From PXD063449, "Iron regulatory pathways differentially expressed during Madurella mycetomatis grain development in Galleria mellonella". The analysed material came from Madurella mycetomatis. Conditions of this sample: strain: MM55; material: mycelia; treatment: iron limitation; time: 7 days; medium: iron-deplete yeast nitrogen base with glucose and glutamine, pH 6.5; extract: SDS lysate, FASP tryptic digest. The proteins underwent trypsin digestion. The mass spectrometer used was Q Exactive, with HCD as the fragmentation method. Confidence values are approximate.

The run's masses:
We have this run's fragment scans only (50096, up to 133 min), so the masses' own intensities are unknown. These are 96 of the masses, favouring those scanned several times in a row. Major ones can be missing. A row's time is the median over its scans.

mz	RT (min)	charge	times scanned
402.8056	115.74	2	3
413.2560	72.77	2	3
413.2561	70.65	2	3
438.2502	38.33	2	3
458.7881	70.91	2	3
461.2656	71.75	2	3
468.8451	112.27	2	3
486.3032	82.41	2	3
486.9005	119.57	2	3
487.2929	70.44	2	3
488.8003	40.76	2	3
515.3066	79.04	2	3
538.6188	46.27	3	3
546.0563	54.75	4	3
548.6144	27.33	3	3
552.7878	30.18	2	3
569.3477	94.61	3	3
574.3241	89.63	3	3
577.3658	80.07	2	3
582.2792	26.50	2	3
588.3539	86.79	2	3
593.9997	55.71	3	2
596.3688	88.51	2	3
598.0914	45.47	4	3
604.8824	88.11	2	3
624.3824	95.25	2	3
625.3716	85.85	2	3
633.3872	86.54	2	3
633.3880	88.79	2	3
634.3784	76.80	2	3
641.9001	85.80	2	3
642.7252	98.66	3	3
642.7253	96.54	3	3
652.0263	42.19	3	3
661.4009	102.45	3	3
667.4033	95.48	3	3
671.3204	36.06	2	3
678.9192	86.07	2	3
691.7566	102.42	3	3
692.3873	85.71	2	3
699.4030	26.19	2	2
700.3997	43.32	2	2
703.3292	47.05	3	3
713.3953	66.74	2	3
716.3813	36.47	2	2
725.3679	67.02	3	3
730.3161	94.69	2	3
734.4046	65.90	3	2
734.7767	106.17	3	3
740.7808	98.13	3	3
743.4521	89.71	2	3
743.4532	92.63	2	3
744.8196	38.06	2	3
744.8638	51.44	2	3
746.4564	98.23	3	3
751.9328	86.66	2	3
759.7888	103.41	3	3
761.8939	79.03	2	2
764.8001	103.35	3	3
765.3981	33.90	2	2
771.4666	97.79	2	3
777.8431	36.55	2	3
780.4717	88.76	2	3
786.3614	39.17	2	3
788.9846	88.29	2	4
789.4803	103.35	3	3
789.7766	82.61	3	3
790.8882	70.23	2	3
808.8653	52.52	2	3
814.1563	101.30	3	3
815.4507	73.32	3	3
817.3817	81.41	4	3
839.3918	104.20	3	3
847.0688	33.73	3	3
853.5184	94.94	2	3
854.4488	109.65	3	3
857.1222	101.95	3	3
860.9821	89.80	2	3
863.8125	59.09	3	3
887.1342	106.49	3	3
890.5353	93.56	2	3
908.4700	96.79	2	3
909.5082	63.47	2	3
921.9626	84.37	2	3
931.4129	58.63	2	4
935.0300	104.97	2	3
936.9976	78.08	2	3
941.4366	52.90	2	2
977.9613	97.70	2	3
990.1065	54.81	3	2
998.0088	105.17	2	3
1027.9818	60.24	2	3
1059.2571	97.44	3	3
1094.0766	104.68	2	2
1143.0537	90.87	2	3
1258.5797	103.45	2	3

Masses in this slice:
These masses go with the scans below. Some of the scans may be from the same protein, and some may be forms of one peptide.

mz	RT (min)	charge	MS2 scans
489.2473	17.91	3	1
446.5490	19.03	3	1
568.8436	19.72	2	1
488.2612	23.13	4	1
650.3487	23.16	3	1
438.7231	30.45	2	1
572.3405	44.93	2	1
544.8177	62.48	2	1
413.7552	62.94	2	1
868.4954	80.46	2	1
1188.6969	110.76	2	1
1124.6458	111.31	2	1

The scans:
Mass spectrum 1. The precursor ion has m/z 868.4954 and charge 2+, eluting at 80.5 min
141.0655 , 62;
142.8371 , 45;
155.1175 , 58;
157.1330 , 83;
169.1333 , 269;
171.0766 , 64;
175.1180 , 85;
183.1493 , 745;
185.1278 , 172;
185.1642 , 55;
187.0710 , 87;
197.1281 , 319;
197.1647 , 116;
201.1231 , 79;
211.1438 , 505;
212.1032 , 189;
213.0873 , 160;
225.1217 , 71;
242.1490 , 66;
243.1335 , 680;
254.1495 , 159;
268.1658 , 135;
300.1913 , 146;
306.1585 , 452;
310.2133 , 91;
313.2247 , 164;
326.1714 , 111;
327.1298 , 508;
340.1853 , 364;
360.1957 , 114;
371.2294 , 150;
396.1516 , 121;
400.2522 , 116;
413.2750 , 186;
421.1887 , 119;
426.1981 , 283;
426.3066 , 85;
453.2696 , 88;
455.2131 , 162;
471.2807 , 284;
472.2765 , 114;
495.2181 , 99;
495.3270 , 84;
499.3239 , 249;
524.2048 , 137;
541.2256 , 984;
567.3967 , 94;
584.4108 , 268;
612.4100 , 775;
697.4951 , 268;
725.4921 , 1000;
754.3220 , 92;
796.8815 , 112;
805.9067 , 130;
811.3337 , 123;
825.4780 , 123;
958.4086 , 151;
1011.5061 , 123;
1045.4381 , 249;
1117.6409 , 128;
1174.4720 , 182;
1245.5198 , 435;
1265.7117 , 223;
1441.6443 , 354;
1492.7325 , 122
What each peak is: y4 (471.2807); y9 (1011.5061); b4 (400.2522); b5 (499.3239); b6 (612.4100); b7 (725.4921); b12 (1265.7117); y2-H2O (243.1335); y4-H2O (453.2696); a6 (584.4108); a7 (697.4951); int(SLV) (300.1913); int(DPI) (326.1714); int(PND) (327.1298); int(PIE) (340.1853); int(ASLV) (371.2294); int(SLVL) (413.2750); int(PNDV) (426.1981); int(DPIE) (455.2131); int(PNDVD) (541.2256)
Rank 1: KASLVLIPNDVDPIEL (leaning, 80%)

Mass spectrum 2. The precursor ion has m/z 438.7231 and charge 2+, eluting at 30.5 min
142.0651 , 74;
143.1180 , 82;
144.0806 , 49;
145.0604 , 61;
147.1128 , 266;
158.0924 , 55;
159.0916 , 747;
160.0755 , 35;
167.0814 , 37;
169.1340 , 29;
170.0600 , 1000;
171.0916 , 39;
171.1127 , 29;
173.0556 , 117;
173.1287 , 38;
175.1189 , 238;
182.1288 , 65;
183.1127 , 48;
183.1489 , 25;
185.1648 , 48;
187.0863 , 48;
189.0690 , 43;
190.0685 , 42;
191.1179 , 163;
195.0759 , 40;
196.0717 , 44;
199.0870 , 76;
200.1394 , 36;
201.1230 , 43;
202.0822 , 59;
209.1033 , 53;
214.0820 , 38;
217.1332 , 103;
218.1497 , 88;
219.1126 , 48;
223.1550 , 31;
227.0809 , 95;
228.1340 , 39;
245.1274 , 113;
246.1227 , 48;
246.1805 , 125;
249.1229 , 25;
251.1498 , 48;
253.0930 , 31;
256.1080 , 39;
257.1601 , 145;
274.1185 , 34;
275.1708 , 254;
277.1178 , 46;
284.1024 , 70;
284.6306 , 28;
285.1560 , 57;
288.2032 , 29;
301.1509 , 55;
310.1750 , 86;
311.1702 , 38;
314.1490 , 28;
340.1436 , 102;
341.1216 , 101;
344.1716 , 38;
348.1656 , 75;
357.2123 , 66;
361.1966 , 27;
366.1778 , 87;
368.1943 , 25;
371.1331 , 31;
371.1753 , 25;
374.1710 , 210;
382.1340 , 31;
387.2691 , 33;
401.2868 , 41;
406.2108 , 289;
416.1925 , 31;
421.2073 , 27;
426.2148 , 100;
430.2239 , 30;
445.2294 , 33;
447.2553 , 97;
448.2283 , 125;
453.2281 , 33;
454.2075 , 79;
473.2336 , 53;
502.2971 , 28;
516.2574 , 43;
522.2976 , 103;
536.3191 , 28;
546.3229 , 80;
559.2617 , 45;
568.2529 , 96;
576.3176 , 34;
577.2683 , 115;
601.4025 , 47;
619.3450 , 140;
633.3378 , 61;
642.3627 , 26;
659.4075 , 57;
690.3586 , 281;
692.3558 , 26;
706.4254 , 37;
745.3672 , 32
What each peak is: y1 (147.1128); y2 (218.1497); y3 (275.1708); y4 (406.2108); y6 (576.3176); y7 (633.3378); y8 (690.3586); y2-H2O (200.1394); y2-NH3 (201.1230); y3-H2O (257.1601); b4-H2O (340.1436); b5-H2O (453.2281); int(GGI) (228.1340); int(GGGI) (285.1560); imm(W) (159.0916)
Rank 1: WGGGIMGAK (confident, 99%)

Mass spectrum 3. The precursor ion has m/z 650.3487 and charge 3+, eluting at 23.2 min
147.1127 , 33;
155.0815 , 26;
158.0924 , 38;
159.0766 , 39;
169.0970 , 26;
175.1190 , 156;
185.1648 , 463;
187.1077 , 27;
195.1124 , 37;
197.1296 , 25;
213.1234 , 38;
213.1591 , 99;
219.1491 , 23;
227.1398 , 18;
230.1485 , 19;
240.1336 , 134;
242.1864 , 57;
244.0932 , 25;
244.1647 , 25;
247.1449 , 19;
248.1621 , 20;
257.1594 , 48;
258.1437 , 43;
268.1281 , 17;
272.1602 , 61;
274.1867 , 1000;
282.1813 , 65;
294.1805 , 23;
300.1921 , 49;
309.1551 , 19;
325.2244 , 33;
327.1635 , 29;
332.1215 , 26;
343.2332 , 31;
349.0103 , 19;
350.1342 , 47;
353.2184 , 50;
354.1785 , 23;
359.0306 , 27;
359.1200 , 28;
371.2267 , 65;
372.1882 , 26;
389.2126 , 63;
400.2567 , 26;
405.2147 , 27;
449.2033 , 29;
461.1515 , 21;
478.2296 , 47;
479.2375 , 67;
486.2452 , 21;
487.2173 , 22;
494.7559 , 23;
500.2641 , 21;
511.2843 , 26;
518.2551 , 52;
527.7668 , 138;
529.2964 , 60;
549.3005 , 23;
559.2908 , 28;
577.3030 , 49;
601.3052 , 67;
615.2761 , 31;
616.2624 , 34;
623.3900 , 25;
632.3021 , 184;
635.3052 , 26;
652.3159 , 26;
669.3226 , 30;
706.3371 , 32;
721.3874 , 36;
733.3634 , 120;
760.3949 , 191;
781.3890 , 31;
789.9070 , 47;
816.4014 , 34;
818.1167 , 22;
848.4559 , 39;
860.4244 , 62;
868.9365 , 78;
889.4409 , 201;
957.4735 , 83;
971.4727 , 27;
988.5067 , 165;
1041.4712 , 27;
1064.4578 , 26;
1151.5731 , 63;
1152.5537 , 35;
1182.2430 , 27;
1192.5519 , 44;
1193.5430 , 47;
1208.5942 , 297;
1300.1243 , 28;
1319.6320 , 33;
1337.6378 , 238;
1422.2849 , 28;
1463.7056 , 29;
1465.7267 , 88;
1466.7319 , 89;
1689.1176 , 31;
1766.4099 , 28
What each peak is: y1 (175.1190); y2 (274.1867); y3 (389.2126); y3^2+ (195.1124); y4 (518.2551); y5 (632.3021); y6 (760.3949); y7 (889.4409); y8 (988.5067); y8^2+ (494.7559); y9 (1151.5731); y10 (1208.5942); y11 (1337.6378); y11^2+ (669.3226); y12 (1465.7267); y12^2+ (733.3634); y13^2+ (789.9070); y15^2+ (868.9365); b2 (213.1591); b3 (300.1921); b4 (371.2267); y1-NH3 (158.0924); y2-NH3 (257.1594); y3-NH3 (372.1882); y5-NH3 (615.2761); y8-NH3 (971.4727); y8-NH3^2+ (486.2452); y11-H2O (1319.6320); y13-NH3^2+ (781.3890); y15-NH3^2+ (860.4244); b3-H2O (282.1813); b4-H2O (353.2184); a2 (185.1648); a4 (343.2332); int(SA) (159.0766); int(VS-H2O) (169.0970); int(VS) (187.1077); int(KE-CO) (230.1485); int(KE-H2O) (240.1336); int(IK) (242.1864); int(NE) (244.0932); int(KE) (258.1437); int(SAI) (272.1602); int(EGY-H2O) (332.1215); int(EGY) (350.1342); int(NED) (359.1200); int(SAIK) (400.2567); int(EGYV) (449.2033); int(KEGY) (478.2296); int(KNED) (487.2173); y12 13C (1466.7319)
Rank 1: LVSAIKEGYVEKNEDVR (confident, 99%)

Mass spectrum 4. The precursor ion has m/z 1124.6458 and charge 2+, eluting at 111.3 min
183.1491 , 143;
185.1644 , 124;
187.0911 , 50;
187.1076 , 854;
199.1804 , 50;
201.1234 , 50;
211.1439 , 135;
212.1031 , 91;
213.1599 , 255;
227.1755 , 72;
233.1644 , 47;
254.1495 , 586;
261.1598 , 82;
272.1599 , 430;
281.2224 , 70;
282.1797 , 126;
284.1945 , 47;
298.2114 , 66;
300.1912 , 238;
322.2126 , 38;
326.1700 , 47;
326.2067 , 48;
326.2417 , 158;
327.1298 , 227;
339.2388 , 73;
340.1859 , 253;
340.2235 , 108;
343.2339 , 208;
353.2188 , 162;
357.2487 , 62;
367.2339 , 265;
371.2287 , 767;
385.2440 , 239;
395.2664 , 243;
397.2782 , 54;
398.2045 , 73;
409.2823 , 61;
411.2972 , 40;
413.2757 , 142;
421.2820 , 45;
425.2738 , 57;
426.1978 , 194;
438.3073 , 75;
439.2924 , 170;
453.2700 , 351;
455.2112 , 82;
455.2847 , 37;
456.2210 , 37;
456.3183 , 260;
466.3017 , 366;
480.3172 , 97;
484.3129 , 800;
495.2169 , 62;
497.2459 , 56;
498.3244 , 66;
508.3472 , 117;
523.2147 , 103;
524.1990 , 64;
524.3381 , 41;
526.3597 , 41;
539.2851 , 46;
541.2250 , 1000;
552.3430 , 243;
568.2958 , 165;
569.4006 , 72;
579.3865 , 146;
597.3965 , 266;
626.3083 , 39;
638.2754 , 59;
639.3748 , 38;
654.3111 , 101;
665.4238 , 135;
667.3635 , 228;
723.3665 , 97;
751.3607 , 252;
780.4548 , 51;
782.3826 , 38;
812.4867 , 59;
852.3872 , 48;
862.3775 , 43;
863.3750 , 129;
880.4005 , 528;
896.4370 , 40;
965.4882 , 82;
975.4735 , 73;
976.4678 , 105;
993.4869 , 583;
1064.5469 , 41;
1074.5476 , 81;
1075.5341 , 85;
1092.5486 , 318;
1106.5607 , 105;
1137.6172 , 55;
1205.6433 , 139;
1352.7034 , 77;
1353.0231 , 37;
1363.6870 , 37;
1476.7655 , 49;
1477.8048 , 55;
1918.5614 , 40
What each peak is: y2 (187.1076); y3 (300.1912); b3 (272.1599); b4 (371.2287); b5 (484.3129); b6 (597.3965); b11 (1137.6172); y3-H2O (282.1797); b3-H2O (254.1495); b4-H2O (353.2188); b5-H2O (466.3017); b6-H2O (579.3865); a4 (343.2339); a5 (456.3183); a6 (569.4006); int(DPI) (326.1700); int(LVL) (326.2417); int(PND) (327.1298); int(PIE) (340.1859); int(SLVL) (413.2757); int(PNDV) (426.1978); int(PIEL) (453.2700); int(DPIE) (455.2112); int(IELV) (455.2847); int(PNDVD) (541.2250); int(PIELV) (552.3430); int(PNDVDP) (638.2754); int(PIELVI) (665.4238)
Rank 1: ASLVLIPNDVDPIELVIFLPA (fairly confident, 85%)

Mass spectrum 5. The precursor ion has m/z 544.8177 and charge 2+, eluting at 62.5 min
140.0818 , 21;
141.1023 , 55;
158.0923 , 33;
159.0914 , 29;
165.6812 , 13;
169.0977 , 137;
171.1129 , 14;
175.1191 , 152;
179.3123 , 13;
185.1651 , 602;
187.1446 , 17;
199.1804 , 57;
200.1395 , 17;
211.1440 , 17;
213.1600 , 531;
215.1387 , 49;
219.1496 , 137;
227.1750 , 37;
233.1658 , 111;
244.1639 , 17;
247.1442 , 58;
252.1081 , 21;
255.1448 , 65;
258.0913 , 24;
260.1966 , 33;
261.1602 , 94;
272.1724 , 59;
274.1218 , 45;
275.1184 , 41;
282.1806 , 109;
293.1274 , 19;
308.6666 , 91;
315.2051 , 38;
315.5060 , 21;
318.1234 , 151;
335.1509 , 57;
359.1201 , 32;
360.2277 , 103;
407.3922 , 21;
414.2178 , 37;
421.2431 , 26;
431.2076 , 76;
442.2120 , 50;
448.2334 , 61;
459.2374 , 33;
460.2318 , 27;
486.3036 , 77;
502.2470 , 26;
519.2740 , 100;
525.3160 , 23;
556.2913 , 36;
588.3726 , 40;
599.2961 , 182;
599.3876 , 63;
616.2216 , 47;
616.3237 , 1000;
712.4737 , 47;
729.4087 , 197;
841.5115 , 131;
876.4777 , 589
What each peak is: y1 (175.1191); y2 (335.1509); y3 (448.2334); y4 (519.2740); y5 (616.3237); y5^2+ (308.6666); y6 (729.4087); y7 (876.4777); b2 (213.1600); b3 (360.2277); y1-NH3 (158.0923); y2-NH3 (318.1234); y3-NH3 (431.2076); y4-NH3 (502.2470); y5-NH3 (599.2961); a2 (185.1651); int(PA-CO) (141.1023); int(PA) (169.0977); int(LP) (211.1440); int(IF-CO) (233.1658); int(IF) (261.1602); int(LC[Carbamidomethyl]) (274.1218); int(LPA) (282.1806); int(PALC[Carbamidomethyl]) (442.2120)
Rank 1: VIFLPALC[Carbamidomethyl]R (confident, 99%)

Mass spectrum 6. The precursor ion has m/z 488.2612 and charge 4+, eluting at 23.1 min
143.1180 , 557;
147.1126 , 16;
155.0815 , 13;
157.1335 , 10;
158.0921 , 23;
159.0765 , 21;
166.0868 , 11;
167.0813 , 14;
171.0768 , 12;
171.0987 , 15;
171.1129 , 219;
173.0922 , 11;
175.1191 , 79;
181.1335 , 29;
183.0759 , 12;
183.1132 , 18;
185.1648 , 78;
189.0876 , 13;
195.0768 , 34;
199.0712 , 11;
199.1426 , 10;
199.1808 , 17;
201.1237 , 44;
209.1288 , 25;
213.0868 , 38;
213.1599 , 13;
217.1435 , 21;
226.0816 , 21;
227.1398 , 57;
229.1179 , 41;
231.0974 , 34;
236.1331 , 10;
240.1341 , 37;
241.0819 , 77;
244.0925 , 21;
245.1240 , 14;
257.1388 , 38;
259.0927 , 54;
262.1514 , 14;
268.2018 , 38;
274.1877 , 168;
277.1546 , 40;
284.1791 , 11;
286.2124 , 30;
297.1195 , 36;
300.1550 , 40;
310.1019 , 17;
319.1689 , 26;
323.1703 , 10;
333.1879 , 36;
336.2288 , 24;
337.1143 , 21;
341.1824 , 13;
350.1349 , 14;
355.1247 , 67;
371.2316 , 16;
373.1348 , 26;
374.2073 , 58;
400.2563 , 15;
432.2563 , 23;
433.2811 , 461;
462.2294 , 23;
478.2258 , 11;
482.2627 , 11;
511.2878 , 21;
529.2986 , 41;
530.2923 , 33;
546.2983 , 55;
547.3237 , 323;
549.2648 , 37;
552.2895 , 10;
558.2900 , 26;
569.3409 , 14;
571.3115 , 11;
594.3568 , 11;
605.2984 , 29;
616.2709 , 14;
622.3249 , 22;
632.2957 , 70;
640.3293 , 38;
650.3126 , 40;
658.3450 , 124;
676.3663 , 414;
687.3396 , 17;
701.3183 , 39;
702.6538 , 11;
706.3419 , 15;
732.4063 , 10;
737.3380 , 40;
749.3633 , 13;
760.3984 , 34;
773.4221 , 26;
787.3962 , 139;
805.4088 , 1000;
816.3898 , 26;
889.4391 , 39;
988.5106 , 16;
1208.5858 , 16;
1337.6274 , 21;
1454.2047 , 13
What each peak is: y1 (175.1191); y2 (274.1877); y5 (632.2957); y6 (760.3984); y7 (889.4391); y8 (988.5106); y10 (1208.5858); y11 (1337.6274); b2 (213.1599); b4 (371.2316); y1-NH3 (158.0921); a2 (185.1648)
Rank 1: LVSAIKEGYVEKNEDVR via the M+1 peak (fairly confident, 90%)

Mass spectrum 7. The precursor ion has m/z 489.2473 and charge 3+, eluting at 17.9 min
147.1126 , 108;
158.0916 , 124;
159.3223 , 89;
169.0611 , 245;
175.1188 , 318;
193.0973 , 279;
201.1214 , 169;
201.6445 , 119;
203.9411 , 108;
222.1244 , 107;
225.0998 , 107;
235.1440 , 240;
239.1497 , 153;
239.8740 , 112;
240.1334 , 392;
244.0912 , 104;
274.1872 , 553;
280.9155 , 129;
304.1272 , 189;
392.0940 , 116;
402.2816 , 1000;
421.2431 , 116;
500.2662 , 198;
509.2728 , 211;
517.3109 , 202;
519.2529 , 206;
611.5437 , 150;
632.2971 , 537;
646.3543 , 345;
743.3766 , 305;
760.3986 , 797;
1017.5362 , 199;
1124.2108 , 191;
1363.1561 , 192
What each peak is: y1 (147.1126); y3 (402.2816); y3^2+ (201.6445); y4 (517.3109); y5 (646.3543); y6 (760.3986); y8 (1017.5362); y8^2+ (509.2728); y6-NH3 (743.3766); y8-H2O^2+ (500.2662); b2-H2O (169.0611)
Rank 1: EGYVEKNEDVRK (confident, 99%)

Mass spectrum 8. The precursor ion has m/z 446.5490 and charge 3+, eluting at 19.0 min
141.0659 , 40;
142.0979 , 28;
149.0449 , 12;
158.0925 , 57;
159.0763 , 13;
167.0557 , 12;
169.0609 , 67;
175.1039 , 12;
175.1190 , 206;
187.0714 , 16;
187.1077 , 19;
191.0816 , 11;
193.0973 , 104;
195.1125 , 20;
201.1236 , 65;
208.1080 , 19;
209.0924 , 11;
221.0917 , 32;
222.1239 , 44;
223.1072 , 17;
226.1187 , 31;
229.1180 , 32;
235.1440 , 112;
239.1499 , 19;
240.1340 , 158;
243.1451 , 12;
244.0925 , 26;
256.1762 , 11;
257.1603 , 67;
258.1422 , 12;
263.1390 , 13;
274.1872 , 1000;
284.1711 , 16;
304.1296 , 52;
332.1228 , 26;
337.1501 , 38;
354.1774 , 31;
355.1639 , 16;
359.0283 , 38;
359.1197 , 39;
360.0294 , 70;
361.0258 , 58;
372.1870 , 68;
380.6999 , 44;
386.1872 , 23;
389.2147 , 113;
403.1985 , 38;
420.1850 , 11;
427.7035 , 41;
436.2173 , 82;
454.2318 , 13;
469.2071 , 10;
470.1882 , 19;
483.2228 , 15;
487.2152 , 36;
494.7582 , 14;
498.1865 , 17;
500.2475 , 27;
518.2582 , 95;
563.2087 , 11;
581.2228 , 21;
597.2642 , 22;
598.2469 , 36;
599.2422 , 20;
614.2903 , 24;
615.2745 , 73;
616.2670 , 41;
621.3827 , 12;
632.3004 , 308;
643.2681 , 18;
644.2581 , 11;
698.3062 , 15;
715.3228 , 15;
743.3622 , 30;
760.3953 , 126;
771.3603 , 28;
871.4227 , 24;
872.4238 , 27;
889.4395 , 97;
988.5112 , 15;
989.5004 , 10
Compared with scan 7, this peptide measures about 128.09 Da lighter. Moved by the same mass: scan 7's y3 to 274.1872 (y2 here), y4 to 389.2147 (y3 here), y5 to 518.2582 (y4 here), y6 to 632.3004 (y5 here), y8 to 889.4395 (y7 here).
What each peak is: y1 (175.1190); y2 (274.1872); y3 (389.2147); y3^2+ (195.1125); y4 (518.2582); y5 (632.3004); y6 (760.3953); y6^2+ (380.6999); y7 (889.4395); y8 (988.5112); y8^2+ (494.7582); b2 (187.0714); y1-NH3 (158.0925); y2-H2O (256.1762); y2-NH3 (257.1603); y3-NH3 (372.1870); y4-H2O (500.2475); y5-H2O (614.2903); y5-NH3 (615.2745); y6-NH3 (743.3622); y7-H2O (871.4227); y7-H2O^2+ (436.2173); b2-H2O (169.0609); b3-H2O (332.1228); a2 (159.0763); int(GY-CO) (193.0973); int(VE-CO) (201.1236); int(GY) (221.0917); int(VE) (229.1180); int(YV-CO) (235.1440); int(KN) (243.1451); int(NE) (244.0925); int(YV) (263.1390); int(NED) (359.1197); int(KNED) (487.2152)
Rank 1: EGYVEKNEDVR (confident, 99%)

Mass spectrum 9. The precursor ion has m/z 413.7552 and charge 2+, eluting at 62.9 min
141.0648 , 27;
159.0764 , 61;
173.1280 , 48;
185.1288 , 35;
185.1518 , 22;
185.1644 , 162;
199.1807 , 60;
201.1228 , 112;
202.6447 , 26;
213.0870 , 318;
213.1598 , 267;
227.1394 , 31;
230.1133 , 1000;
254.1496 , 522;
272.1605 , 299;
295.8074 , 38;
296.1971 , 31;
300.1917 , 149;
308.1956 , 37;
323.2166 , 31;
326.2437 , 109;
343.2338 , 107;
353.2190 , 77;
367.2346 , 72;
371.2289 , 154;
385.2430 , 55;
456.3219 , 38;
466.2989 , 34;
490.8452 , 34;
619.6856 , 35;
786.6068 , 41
What each peak is: y2 (230.1133); b2 (159.0764); b3 (272.1605); b4 (371.2289); y2-NH3 (213.0870); b2-H2O (141.0648); b3-H2O (254.1496); b4-H2O (353.2190); b5-H2O (466.2989); a4 (343.2338); int(SL-CO) (173.1280); int(LV-CO) (185.1644); int(SL) (201.1228); int(LV) (213.1598); int(SLV) (300.1917); int(LVL) (326.2437)
Rank 1: ASLVLIPN (fairly confident, 95%)

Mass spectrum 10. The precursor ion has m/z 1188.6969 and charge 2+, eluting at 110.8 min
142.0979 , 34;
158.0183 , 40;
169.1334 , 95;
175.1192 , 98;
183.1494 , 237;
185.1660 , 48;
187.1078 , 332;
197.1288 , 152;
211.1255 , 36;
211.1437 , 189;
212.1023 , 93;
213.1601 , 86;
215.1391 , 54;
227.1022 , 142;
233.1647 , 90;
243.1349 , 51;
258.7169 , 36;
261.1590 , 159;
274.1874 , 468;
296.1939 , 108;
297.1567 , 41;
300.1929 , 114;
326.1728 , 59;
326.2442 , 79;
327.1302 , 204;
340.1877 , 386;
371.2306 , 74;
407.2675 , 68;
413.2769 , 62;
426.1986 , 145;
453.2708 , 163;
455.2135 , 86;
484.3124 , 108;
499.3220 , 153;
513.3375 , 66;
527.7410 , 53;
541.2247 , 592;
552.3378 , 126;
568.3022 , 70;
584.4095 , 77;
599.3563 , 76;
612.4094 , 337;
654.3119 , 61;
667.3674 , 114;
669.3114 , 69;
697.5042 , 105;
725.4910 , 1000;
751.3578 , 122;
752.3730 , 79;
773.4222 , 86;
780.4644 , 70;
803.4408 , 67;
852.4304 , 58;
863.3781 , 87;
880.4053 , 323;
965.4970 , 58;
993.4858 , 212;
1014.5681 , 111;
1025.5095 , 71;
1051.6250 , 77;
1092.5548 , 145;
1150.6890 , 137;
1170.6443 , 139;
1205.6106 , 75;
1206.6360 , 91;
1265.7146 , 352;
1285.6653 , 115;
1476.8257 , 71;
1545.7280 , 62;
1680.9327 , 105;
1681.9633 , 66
Against scan 4, the neutral mass is about 128.10 Da heavier. Recurring here: scan 4's y2 and y3. Shifted by that mass: scan 4's b4 to 499.3220 (b5 here), b5 to 612.4094 (b6 here), b6 to 725.4910 (b7 here), b11 to 1265.7146 (b12 here).
What each peak is: y2 (187.1078); y3 (300.1929); b5 (499.3220); b6 (612.4094); b7 (725.4910); b10 (1051.6250); b11 (1150.6890); b12 (1265.7146); a7 (697.5042); int(DPI) (326.1728); int(LVL) (326.2442); int(PND) (327.1302); int(PIE) (340.1877); int(ASLV) (371.2306); int(SLVL) (413.2769); int(PNDV) (426.1986); int(PIEL) (453.2708); int(DPIE) (455.2135); int(PNDVD) (541.2247); int(PIELV) (552.3378)
Rank 1: KASLVLIPNDVDPIELVIFLPA (fairly confident, 90%)

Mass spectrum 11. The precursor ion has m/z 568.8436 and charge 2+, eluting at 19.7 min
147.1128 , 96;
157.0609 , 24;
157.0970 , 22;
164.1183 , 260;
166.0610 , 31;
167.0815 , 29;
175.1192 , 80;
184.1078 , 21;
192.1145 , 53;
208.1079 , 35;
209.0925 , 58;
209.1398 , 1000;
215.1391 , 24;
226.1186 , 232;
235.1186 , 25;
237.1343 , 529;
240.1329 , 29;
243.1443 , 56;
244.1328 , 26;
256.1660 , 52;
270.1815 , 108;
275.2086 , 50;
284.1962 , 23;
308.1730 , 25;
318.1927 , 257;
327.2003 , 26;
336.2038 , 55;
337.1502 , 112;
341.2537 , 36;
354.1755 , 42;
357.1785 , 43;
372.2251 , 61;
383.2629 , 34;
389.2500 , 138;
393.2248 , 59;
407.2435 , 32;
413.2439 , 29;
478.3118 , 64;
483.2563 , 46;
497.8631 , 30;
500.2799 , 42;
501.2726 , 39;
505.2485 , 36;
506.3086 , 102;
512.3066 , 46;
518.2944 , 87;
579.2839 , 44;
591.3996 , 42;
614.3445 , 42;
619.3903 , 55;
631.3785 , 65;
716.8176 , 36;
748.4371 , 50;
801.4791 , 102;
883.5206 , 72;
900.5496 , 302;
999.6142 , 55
What each peak is: y1 (147.1128); y2 (275.2086); y3 (389.2500); y4 (518.2944); y5 (631.3785); y7 (801.4791); y8 (900.5496); y9 (999.6142); b2 (237.1343); b3 (336.2038); b4 (393.2248); b5 (506.3086); b6 (619.3903); b7 (748.4371); y3-NH3 (372.2251); y4-H2O (500.2799); y4-NH3 (501.2726); y5-NH3 (614.3445); y8-NH3 (883.5206); b3-H2O (318.1927); a2 (209.1398); a5 (478.3118); a6 (591.3996); int(VG) (157.0970); int(NK) (243.1443); int(VVG) (256.1660); int(VGL) (270.1815); int(GLI) (284.1962); int(IEN) (357.1785); int(VGLI) (383.2629)
Rank 1: HVVGLIENKK (confident, 99%)

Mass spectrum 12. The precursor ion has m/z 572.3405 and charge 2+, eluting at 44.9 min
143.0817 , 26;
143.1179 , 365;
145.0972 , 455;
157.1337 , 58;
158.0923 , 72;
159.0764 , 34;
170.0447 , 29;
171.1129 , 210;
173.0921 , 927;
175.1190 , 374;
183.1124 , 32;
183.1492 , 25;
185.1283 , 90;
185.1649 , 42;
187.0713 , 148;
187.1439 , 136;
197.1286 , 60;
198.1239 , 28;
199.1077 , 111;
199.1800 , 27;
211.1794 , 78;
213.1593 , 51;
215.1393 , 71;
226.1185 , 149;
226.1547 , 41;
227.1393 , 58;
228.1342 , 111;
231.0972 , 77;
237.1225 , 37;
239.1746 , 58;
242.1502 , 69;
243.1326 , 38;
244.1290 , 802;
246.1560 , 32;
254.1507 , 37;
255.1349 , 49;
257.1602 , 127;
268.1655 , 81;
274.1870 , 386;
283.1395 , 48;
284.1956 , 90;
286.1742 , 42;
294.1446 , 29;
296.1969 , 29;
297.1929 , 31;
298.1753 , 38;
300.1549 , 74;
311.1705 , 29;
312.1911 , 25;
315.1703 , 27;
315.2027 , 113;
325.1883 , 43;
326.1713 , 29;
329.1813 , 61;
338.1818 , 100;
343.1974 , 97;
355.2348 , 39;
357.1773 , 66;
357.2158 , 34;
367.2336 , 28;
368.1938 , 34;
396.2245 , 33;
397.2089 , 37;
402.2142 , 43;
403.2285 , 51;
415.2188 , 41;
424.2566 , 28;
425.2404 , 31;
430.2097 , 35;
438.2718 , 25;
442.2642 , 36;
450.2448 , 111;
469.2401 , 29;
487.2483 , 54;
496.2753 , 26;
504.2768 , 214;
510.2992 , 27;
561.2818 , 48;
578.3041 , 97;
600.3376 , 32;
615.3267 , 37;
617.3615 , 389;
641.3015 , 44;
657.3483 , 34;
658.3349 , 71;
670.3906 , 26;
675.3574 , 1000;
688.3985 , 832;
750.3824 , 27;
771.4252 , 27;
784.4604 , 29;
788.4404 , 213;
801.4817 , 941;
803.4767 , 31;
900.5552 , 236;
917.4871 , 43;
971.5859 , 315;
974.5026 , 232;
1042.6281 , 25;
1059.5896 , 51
What each peak is: y1 (175.1190); y2 (274.1870); y3 (403.2285); y4 (504.2768); y5 (617.3615); y6 (688.3985); y7 (801.4817); y8 (900.5552); y9 (971.5859); y10 (1042.6281); b2 (173.0921); b3 (244.1290); b4 (343.1974); y1-NH3 (158.0923); y2-NH3 (257.1602); y4-NH3 (487.2483); y5-NH3 (600.3376); y6-H2O (670.3906); y7-NH3 (784.4604); y8-NH3^2+ (442.2642); b3-H2O (226.1185); b4-H2O (325.1883); b5-H2O (438.2718); a2 (145.0972); a4 (315.2027); int(AA) (143.0817); int(AV-CO) (143.1179); int(LA-CO) (157.1337); int(AV) (171.1129); int(LA) (185.1283); int(VL-CO) (185.1649); int(IT-CO) (187.1439); int(IT-H2O) (197.1286); int(VL) (213.1593); int(IT) (215.1393); int(TE) (231.0972); int(AAV) (242.1502); int(AIT-H2O) (268.1655); int(AVL) (284.1956); int(AIT) (286.1742); int(AAVL) (355.2348); int(AITE) (415.2188)
Rank 1: TAAVLAITEVR (confident, 99%)

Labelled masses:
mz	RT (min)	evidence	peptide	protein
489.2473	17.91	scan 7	EGYVEKNEDVRK	60S ribosomal protein L8 (A0A175VVQ7)
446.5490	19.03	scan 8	EGYVEKNEDVR	60S ribosomal protein L8 (A0A175VVQ7)
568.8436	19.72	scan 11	HVVGLIENKK	60S ribosomal protein L8 (A0A175VVQ7)
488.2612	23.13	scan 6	LVSAIKEGYVEKNEDVR via the M+1 peak	60S ribosomal protein L8 (A0A175VVQ7)
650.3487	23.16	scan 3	LVSAIKEGYVEKNEDVR	60S ribosomal protein L8 (A0A175VVQ7)
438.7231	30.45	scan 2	WGGGIMGAK	60S ribosomal protein L8 (A0A175VVQ7)
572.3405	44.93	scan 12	TAAVLAITEVR	60S ribosomal protein L8 (A0A175VVQ7)
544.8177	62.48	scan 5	VIFLPALC[Carbamidomethyl]R	60S ribosomal protein L8 (A0A175VVQ7)
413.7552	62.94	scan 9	ASLVLIPN	60S ribosomal protein L8 (A0A175VVQ7)
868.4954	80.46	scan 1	KASLVLIPNDVDPIEL (uncertain)	60S ribosomal protein L8 (A0A175VVQ7), if the peptide is right
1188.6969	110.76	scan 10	KASLVLIPNDVDPIELVIFLPA	60S ribosomal protein L8 (A0A175VVQ7)
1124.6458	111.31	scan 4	ASLVLIPNDVDPIELVIFLPA	60S ribosomal protein L8 (A0A175VVQ7)

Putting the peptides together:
- Scans 2, 3, 4, 5, 6, 7, 8, 9, 10, 11 and 12: 10 peptides of 60S ribosomal protein L8 (MMYC01_206760, A0A175VVQ7). These scans cover residues 129-162, 185-195, 205-222 and 224-232 of its 250 residues. Scan 1 may belong here too.